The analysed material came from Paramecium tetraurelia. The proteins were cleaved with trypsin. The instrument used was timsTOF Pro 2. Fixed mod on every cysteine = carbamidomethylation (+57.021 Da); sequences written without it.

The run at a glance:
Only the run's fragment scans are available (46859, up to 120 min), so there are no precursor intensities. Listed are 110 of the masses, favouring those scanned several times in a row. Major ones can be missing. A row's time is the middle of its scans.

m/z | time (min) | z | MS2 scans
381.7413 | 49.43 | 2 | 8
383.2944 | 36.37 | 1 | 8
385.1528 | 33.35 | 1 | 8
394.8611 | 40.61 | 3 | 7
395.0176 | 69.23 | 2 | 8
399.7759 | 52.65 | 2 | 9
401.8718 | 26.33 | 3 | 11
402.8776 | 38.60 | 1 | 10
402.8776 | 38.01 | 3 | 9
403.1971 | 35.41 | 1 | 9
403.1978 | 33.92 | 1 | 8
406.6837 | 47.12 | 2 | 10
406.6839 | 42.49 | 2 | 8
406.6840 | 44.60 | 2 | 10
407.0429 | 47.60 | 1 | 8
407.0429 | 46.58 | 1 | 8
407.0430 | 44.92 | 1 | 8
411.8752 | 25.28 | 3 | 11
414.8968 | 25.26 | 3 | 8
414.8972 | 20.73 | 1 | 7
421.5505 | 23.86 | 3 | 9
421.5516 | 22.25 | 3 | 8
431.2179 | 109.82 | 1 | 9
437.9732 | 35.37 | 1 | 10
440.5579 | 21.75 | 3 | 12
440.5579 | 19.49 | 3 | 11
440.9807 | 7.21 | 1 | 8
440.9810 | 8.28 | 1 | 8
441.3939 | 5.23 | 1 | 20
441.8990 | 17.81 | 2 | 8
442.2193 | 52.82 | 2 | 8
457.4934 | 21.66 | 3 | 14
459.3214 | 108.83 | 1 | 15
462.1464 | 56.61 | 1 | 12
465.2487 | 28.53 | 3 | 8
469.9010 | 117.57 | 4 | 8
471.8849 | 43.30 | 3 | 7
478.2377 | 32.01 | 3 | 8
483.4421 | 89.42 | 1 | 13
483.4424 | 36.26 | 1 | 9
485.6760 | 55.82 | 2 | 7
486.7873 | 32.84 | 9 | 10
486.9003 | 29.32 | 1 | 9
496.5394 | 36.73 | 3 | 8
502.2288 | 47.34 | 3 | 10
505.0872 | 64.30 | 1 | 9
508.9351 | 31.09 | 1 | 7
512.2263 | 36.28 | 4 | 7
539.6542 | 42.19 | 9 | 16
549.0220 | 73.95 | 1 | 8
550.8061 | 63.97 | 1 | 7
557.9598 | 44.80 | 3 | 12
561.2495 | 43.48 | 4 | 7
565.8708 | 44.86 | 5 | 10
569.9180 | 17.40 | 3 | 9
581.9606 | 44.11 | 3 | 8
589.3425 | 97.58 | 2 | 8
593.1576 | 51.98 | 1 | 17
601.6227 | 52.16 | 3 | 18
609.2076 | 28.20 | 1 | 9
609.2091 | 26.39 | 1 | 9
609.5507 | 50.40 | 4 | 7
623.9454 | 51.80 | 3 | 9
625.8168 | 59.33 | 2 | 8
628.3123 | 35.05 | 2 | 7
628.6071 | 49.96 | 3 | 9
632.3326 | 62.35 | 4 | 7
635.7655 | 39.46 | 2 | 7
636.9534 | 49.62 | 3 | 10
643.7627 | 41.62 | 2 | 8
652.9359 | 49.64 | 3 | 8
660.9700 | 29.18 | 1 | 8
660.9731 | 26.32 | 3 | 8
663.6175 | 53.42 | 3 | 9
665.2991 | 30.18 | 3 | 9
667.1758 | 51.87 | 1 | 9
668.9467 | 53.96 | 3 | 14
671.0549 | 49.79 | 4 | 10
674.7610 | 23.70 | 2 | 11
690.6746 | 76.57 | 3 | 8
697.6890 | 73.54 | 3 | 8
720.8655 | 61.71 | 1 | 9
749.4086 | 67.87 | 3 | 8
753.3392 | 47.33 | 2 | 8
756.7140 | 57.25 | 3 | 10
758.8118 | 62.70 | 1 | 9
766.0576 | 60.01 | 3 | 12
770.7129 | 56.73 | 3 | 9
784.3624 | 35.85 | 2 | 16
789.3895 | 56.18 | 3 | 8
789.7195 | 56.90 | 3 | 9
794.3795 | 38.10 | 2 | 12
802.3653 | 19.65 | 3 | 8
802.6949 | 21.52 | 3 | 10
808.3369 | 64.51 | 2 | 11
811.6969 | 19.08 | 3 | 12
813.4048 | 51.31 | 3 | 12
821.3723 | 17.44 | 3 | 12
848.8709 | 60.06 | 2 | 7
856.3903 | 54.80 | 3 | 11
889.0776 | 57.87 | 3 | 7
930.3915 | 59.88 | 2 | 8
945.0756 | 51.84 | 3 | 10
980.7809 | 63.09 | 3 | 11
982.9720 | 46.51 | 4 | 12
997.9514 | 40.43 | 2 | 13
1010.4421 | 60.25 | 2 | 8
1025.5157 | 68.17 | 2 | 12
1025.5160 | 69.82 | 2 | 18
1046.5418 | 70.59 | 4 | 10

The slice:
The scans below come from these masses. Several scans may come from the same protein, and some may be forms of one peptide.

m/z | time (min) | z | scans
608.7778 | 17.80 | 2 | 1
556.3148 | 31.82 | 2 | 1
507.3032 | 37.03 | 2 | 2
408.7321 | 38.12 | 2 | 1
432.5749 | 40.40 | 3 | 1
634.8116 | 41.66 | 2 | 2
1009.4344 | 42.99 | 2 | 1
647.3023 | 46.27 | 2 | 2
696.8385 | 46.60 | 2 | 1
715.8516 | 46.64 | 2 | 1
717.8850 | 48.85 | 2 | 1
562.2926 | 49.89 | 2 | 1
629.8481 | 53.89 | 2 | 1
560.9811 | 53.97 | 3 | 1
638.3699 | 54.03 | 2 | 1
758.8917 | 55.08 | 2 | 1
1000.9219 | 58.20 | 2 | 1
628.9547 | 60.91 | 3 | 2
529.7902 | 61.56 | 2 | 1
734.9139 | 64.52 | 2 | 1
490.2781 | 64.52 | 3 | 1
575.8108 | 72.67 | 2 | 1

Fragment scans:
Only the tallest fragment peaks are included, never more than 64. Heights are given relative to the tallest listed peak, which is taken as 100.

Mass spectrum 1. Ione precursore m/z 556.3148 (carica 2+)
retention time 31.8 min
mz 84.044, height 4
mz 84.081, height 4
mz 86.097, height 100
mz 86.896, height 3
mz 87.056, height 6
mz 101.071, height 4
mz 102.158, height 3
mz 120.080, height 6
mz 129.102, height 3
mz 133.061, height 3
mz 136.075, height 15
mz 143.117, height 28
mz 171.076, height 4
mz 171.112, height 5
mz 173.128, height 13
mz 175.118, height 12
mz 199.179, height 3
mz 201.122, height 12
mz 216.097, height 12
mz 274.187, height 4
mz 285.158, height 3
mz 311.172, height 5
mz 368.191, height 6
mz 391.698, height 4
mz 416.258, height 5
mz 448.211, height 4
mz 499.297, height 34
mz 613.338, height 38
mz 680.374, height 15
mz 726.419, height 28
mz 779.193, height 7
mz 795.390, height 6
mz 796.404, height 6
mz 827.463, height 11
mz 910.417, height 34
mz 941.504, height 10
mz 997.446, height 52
Fragment matches:
imm Q-NH3 84.044
imm L/I 86.097
imm N 87.056
imm Q 101.071
a2 143.117
b2 171.112
y1 175.118
internal NT 216.097
y2 274.187
b3 285.158
b4-H2O 368.191
b5 499.297
b6 613.338
y6 726.419
y7 827.463
y8 941.504
Peptide candidates:
1. GINTLNPQVR 99%

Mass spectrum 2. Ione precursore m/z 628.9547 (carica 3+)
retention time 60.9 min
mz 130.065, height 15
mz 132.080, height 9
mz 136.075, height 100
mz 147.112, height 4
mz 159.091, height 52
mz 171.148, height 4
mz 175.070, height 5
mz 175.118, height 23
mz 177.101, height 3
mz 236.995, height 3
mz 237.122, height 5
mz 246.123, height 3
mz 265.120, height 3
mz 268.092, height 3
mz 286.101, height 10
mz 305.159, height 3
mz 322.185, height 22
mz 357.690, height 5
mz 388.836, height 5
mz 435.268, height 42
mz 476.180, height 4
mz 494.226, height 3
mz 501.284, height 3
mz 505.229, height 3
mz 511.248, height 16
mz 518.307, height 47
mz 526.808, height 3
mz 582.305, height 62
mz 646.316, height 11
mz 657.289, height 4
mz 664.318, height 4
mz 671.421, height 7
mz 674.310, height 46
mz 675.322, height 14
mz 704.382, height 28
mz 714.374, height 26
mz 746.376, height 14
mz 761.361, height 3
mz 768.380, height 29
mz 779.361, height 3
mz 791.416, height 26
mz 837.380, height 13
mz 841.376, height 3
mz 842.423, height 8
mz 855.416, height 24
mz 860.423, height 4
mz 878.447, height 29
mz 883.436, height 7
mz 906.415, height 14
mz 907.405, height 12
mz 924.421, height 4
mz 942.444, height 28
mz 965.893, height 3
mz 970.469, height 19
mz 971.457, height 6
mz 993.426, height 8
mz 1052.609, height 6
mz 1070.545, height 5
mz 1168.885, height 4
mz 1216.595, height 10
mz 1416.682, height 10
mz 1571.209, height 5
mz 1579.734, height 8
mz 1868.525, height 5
Fragment matches:
imm Y 136.075
a2 175.070
y1 175.118
b3-H2O 286.101
y4 505.229
y11-H2O²⁺ 664.318
y6 746.376
y7 883.436
y8 970.469
y10 1216.595
y12 1416.682
y13 1579.734
Peptide candidates:
1. DSTYAEFVSHLQNESR selected as M+2 80%
2. none of these 20%

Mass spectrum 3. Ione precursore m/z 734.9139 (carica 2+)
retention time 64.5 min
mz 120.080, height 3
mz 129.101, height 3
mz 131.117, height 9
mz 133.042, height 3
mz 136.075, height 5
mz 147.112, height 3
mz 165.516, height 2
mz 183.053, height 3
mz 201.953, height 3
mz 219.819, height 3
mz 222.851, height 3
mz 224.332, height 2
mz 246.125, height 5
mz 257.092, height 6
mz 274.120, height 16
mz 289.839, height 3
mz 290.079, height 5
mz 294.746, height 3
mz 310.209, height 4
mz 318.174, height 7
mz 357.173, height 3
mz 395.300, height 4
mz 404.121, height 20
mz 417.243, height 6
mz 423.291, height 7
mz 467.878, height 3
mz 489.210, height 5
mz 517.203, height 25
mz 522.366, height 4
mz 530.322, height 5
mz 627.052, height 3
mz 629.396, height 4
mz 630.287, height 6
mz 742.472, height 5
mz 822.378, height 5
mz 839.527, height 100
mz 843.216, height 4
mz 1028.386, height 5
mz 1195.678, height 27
Fragment matches:
y1-H2O 129.101
imm C(cam) 133.042
y1 147.112
a2 246.125
b2 274.120
internal CE 290.079
internal PIV 310.209
y3 318.174
internal ENI 357.173
internal CEN 404.121
y4 417.243
internal IPIV 423.291
a4 489.210
b4 517.203
y5 530.322
y6 629.396
b5 630.287
y7 742.472
y8 839.527
y11 1195.678
Peptide candidates:
1. ICENIPIVLVGNK 99%

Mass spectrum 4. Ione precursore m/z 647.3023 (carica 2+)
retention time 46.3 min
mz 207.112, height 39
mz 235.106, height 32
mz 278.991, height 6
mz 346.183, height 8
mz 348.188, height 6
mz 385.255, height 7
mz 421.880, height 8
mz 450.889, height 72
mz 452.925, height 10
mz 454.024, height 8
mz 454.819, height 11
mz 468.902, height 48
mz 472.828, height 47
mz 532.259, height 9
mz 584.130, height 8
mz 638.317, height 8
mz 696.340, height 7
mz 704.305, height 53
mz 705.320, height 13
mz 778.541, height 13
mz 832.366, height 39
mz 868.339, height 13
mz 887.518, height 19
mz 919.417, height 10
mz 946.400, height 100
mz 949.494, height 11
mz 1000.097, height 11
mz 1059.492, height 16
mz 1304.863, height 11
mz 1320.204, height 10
Fragment matches:
a2 207.112
b2 235.106
y3 346.183
b3 348.188
y4 532.259
y6 704.305
y7 832.366
y8 946.400
y9 1059.492
Peptide candidates:
1. SFINQGDWGNR 99%

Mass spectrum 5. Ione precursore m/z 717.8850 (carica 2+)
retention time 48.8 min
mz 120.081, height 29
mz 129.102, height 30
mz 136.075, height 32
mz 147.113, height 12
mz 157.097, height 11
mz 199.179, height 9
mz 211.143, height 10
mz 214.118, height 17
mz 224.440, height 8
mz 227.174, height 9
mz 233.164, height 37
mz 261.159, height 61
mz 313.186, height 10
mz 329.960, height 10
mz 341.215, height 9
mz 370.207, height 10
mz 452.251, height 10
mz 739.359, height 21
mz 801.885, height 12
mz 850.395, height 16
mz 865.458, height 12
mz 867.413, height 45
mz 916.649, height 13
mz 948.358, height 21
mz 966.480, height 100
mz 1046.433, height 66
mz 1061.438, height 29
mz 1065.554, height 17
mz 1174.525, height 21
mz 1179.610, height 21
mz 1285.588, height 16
Fragment matches:
imm F 120.081
a2 129.102
y1 147.113
b2 157.097
internal VN 214.118
internal VVN 313.186
b4 370.207
b5-NH3 452.251
y7 739.359
y8-NH3 850.395
y8 867.413
y9 966.480
y10 1065.554
y11 1179.610
Peptide candidates:
1. GVVNVVQGGFETTK 99%

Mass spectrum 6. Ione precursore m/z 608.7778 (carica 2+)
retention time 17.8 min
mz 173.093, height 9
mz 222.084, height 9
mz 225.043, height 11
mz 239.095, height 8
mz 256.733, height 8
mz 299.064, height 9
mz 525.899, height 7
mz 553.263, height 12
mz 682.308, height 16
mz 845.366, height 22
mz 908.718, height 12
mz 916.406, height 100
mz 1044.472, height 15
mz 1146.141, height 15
Fragment matches:
b2 173.093
y4 553.263
y5 682.308
y6 845.366
y7 916.406
y8 1044.472
Peptide candidates:
1. TAQAYENEYK 99%

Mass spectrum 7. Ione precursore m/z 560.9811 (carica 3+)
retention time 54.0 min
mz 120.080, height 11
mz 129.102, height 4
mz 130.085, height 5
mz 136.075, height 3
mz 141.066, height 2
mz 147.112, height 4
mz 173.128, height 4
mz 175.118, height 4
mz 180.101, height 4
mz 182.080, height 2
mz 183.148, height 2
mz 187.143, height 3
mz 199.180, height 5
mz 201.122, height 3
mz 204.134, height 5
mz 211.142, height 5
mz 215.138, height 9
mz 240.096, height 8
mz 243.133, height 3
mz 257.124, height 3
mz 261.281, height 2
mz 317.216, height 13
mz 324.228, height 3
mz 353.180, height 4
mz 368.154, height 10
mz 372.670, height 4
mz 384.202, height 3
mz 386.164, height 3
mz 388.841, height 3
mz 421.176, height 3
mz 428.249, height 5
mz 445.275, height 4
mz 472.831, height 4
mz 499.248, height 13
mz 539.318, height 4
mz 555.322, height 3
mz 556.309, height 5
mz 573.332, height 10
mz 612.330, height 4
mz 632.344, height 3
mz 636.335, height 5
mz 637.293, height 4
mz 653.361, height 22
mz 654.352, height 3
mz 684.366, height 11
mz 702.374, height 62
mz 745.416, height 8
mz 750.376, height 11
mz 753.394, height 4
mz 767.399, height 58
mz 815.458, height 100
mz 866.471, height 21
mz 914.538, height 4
Fragment matches:
y1-H2O 129.102
y1-NH3 130.085
y1 147.112
a2 183.148
internal IT-CO 187.143
y2 204.134
b2 211.142
internal IT 215.138
internal IE 243.133
internal QQ 257.124
y3 317.216
b3 324.228
internal EQQ-H2O 368.154
internal EQQ 386.164
y4-NH3 428.249
y4 445.275
internal IEQQ 499.248
b5 539.318
y5-NH3 556.309
y5 573.332
b6-NH3 636.335
b6 653.361
y6-H2O 684.366
y6 702.374
b7-NH3 750.376
b7 767.399
y7 815.458
b8 866.471
y8 914.538
Peptide candidates:
1. IPITNNNVIEQQLGK 99%

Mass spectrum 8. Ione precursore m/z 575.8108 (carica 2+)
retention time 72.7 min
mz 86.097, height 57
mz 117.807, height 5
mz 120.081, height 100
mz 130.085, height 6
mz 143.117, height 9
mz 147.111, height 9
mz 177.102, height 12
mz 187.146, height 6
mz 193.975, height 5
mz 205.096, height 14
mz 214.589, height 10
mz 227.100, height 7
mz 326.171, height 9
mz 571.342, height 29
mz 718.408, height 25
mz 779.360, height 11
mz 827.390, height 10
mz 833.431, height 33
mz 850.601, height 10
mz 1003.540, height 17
Fragment matches:
imm L/I 86.097
imm F 120.081
y1-NH3 130.085
y1 147.111
a2 177.102
b2 205.096
internal PE 227.100
internal PEV 326.171
y5 571.342
y6 718.408
y7 833.431
y9 1003.540
Peptide candidates:
1. FGLDFPEVVK 99%

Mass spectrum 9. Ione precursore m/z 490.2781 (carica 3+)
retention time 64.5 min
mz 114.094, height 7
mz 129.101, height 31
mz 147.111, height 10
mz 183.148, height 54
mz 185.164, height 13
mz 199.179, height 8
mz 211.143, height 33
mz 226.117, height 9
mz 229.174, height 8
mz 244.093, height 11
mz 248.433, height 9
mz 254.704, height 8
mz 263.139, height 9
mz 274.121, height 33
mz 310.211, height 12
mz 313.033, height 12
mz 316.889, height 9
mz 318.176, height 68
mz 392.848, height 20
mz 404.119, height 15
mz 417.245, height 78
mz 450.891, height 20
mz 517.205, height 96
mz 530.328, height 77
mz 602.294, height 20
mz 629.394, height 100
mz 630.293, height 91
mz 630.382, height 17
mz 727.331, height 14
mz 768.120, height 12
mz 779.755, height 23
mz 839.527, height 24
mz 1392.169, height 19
The same neutral mass as scan 3, at another charge and at about the same time. The peaks in common include that scan's b4, b5, y1, y3, y4, y5, y6 and y8.
Fragment matches:
y1-H2O 129.101
y1 147.111
internal IP-CO 183.148
internal IP 211.143
internal EN 244.093
b2 274.121
internal PIV 310.211
y3 318.176
internal CEN 404.119
y4 417.245
b4 517.205
y5 530.328
a5 602.294
y6 629.394
b5 630.293
b6 727.331
y8 839.527
Peptide candidates:
1. ICENIPIVLVGNK 99%

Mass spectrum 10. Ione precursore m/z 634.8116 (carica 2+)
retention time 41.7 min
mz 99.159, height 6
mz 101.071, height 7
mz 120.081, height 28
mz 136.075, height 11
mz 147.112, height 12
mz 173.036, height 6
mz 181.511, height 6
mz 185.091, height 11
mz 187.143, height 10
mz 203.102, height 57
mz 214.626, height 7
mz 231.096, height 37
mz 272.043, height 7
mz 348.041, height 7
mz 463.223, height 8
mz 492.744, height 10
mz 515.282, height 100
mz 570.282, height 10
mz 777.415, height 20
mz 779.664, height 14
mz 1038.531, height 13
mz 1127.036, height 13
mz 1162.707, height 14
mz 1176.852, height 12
Fragment matches:
imm F 120.081
imm Y 136.075
y1 147.112
a2 203.102
b2 231.096
y5 515.282
y7 777.415
y10 1038.531
Peptide candidates:
1. TEGGFYVPAEAK 90%

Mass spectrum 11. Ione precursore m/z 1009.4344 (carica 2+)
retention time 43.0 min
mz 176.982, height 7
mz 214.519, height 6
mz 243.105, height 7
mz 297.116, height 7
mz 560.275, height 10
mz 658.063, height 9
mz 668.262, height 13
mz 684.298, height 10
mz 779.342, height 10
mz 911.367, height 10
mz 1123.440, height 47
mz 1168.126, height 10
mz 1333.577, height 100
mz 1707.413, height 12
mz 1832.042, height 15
Fragment matches:
b2 243.105
b3-NH3 297.116
b6-NH3 668.262
y13-H2O²⁺ 779.342
y7 911.367
y9 1123.440
y11 1333.577
Peptide candidates:
1. QNAENQPLPDEEDDEFK 90%

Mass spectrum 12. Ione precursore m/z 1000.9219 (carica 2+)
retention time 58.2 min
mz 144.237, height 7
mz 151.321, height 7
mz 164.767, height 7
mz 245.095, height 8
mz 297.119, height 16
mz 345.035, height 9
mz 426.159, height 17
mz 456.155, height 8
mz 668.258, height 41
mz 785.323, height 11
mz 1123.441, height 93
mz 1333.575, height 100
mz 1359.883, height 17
Fragment matches:
b3 297.119
b4 426.159
b6 668.258
y9 1123.441
y11 1333.575
Peptide candidates:
1. [-17.0265]-QNAENQPLPDEEDDEFK 90%

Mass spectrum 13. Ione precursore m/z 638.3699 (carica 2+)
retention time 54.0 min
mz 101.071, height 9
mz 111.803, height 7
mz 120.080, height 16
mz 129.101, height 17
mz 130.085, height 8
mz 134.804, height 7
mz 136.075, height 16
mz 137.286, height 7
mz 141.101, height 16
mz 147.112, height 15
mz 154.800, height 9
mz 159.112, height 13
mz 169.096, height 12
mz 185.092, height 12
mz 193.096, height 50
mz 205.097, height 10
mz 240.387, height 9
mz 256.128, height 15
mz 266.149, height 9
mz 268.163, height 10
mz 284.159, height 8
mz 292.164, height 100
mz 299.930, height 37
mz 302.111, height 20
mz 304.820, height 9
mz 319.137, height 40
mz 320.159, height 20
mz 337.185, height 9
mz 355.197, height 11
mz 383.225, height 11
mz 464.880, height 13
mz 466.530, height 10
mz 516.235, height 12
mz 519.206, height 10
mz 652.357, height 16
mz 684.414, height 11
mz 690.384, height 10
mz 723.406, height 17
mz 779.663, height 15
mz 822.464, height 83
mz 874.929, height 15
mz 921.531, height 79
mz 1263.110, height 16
Fragment matches:
imm Q 101.071
y1-H2O 129.101
y1-NH3 130.085
imm Y 136.075
a2 141.101
y1 147.112
b2 169.096
b3 256.128
internal PSV-H2O 266.149
internal PSV 284.159
y2-H2O 292.164
b4-H2O 337.185
b4 355.197
internal PSVV 383.225
y5 652.357
y6 723.406
y7 822.464
y8 921.531
Peptide candidates:
1. APSVVVALQTYK 99%

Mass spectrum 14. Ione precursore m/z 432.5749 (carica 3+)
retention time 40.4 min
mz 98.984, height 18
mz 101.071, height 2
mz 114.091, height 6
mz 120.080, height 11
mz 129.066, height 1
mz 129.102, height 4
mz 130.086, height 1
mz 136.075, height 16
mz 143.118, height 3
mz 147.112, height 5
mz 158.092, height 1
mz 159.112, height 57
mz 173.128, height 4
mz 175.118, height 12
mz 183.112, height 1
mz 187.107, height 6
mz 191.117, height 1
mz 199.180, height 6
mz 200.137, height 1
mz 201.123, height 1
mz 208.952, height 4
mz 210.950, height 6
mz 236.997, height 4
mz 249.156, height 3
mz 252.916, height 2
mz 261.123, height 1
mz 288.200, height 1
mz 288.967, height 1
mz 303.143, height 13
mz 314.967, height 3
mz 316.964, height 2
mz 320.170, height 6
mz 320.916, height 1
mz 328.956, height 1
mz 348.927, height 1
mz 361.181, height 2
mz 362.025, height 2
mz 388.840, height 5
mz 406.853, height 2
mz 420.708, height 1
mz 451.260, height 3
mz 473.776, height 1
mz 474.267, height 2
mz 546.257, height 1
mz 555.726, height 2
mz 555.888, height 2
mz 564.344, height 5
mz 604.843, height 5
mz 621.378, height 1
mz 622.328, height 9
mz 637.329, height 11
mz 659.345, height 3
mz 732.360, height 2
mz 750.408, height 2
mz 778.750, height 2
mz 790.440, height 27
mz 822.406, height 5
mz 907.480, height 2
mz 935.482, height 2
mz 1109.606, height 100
Fragment matches:
imm Y 136.075
y1-NH3 158.092
a2 159.112
y1 175.118
b2 187.107
y2 288.200
internal YR 320.170
y3 451.260
y7²⁺ 473.776
y4 564.344
y9²⁺ 604.843
b6 732.360
y6 790.440
y8 1109.606
Peptide candidates:
1. SVYRPEIYLR 99%

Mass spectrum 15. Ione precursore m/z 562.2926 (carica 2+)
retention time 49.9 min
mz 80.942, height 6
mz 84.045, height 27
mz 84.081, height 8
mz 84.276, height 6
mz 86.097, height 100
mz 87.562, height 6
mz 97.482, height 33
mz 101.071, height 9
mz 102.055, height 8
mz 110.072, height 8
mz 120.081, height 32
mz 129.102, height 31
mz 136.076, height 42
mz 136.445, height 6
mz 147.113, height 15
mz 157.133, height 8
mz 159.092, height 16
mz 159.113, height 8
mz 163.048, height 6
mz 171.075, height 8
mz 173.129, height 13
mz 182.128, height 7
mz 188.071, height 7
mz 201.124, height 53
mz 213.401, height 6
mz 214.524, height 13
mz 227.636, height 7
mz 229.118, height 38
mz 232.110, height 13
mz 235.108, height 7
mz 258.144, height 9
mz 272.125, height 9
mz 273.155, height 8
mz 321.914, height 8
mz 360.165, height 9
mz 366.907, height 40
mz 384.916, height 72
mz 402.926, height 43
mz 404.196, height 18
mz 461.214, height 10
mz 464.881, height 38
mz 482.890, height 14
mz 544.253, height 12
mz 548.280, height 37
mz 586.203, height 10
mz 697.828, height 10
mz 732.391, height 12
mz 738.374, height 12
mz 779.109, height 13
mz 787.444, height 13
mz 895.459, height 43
Fragment matches:
imm E-H2O 84.045
imm K-NH3 84.081
imm L/I 86.097
imm E 102.055
y1-H2O 129.102
imm Y 136.076
y1 147.113
imm W 159.092
a2 201.124
b2 229.118
internal ISG 258.144
y5 548.280
y7 732.391
y8 895.459
Peptide candidates:
1. VEYAISGWAK 70%
2. none of these 30%

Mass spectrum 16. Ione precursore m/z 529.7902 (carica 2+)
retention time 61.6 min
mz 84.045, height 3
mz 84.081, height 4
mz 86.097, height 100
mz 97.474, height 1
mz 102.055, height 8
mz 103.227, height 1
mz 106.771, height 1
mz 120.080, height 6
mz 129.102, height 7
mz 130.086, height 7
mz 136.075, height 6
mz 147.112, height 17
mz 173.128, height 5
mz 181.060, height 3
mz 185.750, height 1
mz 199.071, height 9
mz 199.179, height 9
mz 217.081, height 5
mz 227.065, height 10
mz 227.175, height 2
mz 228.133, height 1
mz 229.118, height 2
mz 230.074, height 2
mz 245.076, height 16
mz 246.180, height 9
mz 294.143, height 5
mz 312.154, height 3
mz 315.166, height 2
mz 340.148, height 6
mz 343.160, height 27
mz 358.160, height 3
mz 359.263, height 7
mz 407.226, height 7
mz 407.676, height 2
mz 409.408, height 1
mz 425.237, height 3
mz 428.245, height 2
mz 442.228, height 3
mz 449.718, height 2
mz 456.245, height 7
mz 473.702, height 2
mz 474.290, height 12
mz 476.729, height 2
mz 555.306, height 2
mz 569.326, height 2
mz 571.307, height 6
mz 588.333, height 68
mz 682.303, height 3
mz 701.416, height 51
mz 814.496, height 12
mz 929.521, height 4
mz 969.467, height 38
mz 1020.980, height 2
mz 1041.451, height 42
Fragment matches:
imm E-H2O 84.045
imm K-NH3 84.081
imm L/I 86.097
a1 102.055
y1-H2O 129.102
y1-NH3 130.086
y1 147.112
internal LI-CO 199.179
a2 217.081
b2-H2O 227.065
internal LI 227.175
internal IN 228.133
internal DL 229.118
internal ND 230.074
b2 245.076
y2 246.180
b3-H2O 340.148
internal IND 343.160
b3 358.160
y3 359.263
internal NDLV 442.228
internal DLIN 456.245
y4 474.290
y5-NH3 571.307
y5 588.333
b6-H2O 682.303
y6 701.416
y7 814.496
y8 929.521
Peptide candidates:
1. EDLINDLVK 99%

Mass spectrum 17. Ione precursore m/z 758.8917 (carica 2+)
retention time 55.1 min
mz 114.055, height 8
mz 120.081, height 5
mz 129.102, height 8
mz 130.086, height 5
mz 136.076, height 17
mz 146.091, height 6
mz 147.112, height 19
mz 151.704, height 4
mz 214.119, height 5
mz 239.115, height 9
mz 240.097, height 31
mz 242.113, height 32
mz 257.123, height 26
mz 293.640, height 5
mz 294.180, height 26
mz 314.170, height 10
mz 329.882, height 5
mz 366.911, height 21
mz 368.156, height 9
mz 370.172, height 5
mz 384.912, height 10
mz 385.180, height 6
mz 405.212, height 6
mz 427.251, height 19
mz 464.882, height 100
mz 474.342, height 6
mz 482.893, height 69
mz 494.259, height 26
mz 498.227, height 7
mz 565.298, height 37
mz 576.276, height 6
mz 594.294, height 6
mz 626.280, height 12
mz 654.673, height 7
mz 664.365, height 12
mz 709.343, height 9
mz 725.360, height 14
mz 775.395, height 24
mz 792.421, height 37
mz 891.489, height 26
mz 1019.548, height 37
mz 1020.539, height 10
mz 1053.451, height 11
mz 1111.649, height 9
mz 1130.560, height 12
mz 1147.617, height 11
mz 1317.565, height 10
Fragment matches:
b1 114.055
imm F 120.081
y1-H2O 129.102
y1-NH3 130.086
y1 147.112
a2 214.119
b2 242.113
internal QQ 257.123
y2 294.180
b3 370.172
internal QQQ 385.180
y3-H2O 405.212
y4 494.259
b4 498.227
y5 565.298
b5 626.280
y6 664.365
b6 725.360
y7-NH3 775.395
y7 792.421
y8 891.489
y9 1019.548
y10 1147.617
Peptide candidates:
1. [+42.0106]-AQQQQVQVAAEFK 99%

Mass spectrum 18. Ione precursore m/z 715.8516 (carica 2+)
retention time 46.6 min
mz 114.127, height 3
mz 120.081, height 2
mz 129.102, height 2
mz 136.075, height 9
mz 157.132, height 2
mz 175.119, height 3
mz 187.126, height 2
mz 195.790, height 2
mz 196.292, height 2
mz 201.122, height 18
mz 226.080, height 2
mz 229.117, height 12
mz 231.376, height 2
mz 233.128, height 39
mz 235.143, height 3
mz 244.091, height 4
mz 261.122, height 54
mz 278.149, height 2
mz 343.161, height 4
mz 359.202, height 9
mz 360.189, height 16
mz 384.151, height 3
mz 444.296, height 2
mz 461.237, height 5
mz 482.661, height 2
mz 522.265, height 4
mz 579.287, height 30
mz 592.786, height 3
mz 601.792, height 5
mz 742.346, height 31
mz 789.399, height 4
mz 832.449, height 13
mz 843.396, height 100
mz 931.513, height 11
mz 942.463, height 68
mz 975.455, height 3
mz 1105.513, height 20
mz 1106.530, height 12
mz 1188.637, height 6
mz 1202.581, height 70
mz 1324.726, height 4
Fragment matches:
imm Y 136.075
y1 175.119
a2 201.122
b2 229.117
internal PY-CO 233.128
internal PY 261.122
y3 359.202
internal PYV 360.189
internal YGY 384.151
internal PYVT 461.237
y4 522.265
y5 579.287
y10-H2O²⁺ 592.786
y10²⁺ 601.792
y6 742.346
y7 843.396
y8 942.463
y9 1105.513
y10 1202.581
Peptide candidates:
1. VEPYVTYGYPSR 99%

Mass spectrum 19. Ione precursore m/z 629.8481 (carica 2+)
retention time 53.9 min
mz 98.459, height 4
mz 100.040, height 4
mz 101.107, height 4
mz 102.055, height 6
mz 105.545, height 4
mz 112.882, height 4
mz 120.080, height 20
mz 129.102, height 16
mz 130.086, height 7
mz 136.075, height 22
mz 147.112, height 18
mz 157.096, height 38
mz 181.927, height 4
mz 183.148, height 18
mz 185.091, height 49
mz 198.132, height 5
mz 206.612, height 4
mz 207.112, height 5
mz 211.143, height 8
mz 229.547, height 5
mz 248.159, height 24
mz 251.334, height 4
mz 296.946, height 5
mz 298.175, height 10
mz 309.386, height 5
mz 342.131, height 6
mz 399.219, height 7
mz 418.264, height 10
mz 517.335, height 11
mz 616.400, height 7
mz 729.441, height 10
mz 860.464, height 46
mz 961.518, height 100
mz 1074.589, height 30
Fragment matches:
imm K 101.107
imm E 102.055
y1-H2O 129.102
y1-NH3 130.086
y1 147.112
a2 157.096
internal PL-CO 183.148
b2 185.091
internal PL 211.143
y2 248.159
b3 298.175
b4 399.219
y4 418.264
y5 517.335
y6 616.400
y8 860.464
y9 961.518
y10 1074.589
Peptide candidates:
1. SPLTDEVVGITK 99%

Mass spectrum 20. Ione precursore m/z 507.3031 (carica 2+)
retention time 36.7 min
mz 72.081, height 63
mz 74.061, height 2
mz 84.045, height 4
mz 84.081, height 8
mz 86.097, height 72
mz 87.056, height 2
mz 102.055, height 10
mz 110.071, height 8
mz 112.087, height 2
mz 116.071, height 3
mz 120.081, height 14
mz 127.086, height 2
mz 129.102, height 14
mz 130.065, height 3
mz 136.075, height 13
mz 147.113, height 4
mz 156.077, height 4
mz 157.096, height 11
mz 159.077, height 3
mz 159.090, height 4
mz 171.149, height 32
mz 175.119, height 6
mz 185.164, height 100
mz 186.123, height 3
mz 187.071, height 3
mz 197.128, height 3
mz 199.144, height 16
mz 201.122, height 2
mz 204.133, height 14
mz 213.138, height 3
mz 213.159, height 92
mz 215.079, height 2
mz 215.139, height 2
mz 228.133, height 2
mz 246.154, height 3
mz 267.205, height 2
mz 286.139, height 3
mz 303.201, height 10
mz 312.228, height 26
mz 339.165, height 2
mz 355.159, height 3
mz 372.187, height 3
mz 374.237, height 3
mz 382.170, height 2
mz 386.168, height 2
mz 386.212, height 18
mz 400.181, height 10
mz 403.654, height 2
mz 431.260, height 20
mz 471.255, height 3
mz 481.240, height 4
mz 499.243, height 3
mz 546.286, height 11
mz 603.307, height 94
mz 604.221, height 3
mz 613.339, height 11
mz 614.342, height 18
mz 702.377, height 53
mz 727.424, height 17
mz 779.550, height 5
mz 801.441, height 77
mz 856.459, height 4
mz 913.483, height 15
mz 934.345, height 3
Fragment matches:
imm V 72.081
imm K-NH3 84.081
imm L/I 86.097
y1-H2O 129.102
y1 147.113
internal VG 157.096
internal VV-CO 171.149
a2 185.164
y2-H2O 186.123
internal VV 199.144
y2 204.133
b2 213.159
internal GAV 228.133
y3 303.201
b3 312.228
y4 374.237
y5 431.260
y6 546.286
y7 603.307
y8 702.377
y9 801.441
Peptide candidates:
1. LVVVGDGAVGK 99%

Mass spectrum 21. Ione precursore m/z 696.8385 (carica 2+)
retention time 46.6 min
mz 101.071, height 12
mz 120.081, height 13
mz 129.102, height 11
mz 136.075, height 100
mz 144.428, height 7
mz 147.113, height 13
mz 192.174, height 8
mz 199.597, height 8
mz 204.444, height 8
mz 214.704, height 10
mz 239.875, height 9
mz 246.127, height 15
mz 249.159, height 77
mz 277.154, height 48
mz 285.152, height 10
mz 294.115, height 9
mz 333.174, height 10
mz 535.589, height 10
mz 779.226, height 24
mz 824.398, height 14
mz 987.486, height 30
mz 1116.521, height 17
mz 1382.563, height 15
Fragment matches:
imm Q 101.071
y1-H2O 129.102
imm Y 136.075
y1 147.113
a2 249.159
b2 277.154
y3 333.174
y8 987.486
y9 1116.521
Peptide candidates:
1. LYEYSYIQDAK 80%
2. none of these 20%

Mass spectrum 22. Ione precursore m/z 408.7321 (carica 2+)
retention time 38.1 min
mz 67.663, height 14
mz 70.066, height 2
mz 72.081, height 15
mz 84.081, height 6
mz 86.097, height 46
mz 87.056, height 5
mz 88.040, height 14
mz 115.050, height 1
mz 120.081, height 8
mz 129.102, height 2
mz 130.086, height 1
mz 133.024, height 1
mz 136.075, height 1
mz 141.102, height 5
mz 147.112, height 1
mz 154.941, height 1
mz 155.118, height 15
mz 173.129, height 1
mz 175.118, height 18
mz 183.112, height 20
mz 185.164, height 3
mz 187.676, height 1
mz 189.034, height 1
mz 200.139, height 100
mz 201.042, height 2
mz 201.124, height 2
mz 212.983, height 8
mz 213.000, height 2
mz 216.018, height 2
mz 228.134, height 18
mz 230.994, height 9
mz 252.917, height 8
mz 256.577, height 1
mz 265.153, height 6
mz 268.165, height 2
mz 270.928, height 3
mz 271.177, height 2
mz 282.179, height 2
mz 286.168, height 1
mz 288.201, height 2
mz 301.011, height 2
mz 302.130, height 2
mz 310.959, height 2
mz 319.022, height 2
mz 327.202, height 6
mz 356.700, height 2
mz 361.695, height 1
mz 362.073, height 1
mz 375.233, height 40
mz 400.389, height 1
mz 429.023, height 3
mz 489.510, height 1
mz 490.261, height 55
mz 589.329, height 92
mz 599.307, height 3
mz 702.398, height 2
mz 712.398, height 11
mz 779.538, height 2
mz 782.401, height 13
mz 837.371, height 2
Fragment matches:
imm V 72.081
imm L/I 86.097
a1 87.056
imm D 88.040
internal SL-CO 173.129
y1 175.118
internal SL-H2O 183.112
a2 200.139
internal SL 201.124
b2 228.134
y2-NH3 271.177
y2 288.201
b3 327.202
y3 375.233
y4 490.261
y5 589.329
Peptide candidates:
1. NLVDSLR 98%

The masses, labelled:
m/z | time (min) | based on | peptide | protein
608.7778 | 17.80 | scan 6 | TAQAYENEYK | a variant or close relative of Rpl7-2
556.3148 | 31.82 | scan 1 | GINTLNPQVR | Rpl7-2 (or a close relative)
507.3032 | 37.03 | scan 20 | LVVVGDGAVGK | GTP-binding nuclear protein (Q3SDI8)
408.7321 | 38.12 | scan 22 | NLVDSLR | a variant or close relative of Rpl7-2
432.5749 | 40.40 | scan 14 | SVYRPEIYLR | Uncharacterized protein (A0C0K8)
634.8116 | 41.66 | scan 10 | TEGGFYVPAEAK | Rpl7-2 (or a close relative)
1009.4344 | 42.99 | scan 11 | QNAENQPLPDEEDDEFK | GTP-binding nuclear protein (Q3SDI8)
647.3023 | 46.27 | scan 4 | SFINQGDWGNR | Rpl7-2 (or a close relative)
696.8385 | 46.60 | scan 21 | LYEYSYIQDAK (uncertain) | Uncharacterized protein (A0C0K8), if the peptide is right
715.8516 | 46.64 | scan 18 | VEPYVTYGYPSR | Rpl7-2 (or a close relative)
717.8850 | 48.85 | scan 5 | GVVNVVQGGFETTK | methylmalonate-semialdehyde dehydrogenase (CoA acylating) (A0CZZ4)
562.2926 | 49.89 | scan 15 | VEYAISGWAK (uncertain) | LamG-like jellyroll fold domain-containing protein (A0DH22), if the peptide is right
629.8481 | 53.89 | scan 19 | SPLTDEVVGITK | methylmalonate-semialdehyde dehydrogenase (CoA acylating) (A0CZZ4)
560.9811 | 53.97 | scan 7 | IPITNNNVIEQQLGK | Rpl7-2 (or a close relative)
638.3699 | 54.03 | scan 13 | APSVVVALQTYK | LamG-like jellyroll fold domain-containing protein (A0DH22)
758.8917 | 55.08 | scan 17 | [+42.0106]-AQQQQVQVAAEFK | GTP-binding nuclear protein (Q3SDI8)
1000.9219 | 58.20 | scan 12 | [-17.0265]-QNAENQPLPDEEDDEFK | GTP-binding nuclear protein (Q3SDI8)
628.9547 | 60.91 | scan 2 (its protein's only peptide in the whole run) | DSTYAEFVSHLQNESR selected as M+2 (uncertain) | ADF-H domain-containing protein (A0CBB1), if the peptide is right (rests on one peptide)
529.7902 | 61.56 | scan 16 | EDLINDLVK | Rpl7-2 (or a close relative)
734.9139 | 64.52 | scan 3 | ICENIPIVLVGNK | GTP-binding nuclear protein (Q3SDI8)
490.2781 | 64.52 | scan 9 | ICENIPIVLVGNK | GTP-binding nuclear protein (Q3SDI8)
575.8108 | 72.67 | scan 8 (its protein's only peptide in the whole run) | FGLDFPEVVK | AB hydrolase-1 domain-containing protein (A0ECY9) (rests on one peptide)

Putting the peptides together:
- Scans 1, 4, 6, 7, 10, 16, 18 and 22: 8 peptides of Large ribosomal subunit protein uL30B (Rpl7-2, A0BD73) or of its close relatives.
- Scans 3, 9, 11, 12, 17 and 20: 4 peptides of GTP-binding nuclear protein (ran_A14, Q3SDI8). These scans cover residues 2-25, 113-125 and 204-220 of its 220 residues.
- Scans 5 and 19: 2 peptides of methylmalonate-semialdehyde dehydrogenase (CoA acylating) (GSPATT00011935001, A0CZZ4). These scans cover residues 38-49 and 210-223 of its 509 residues.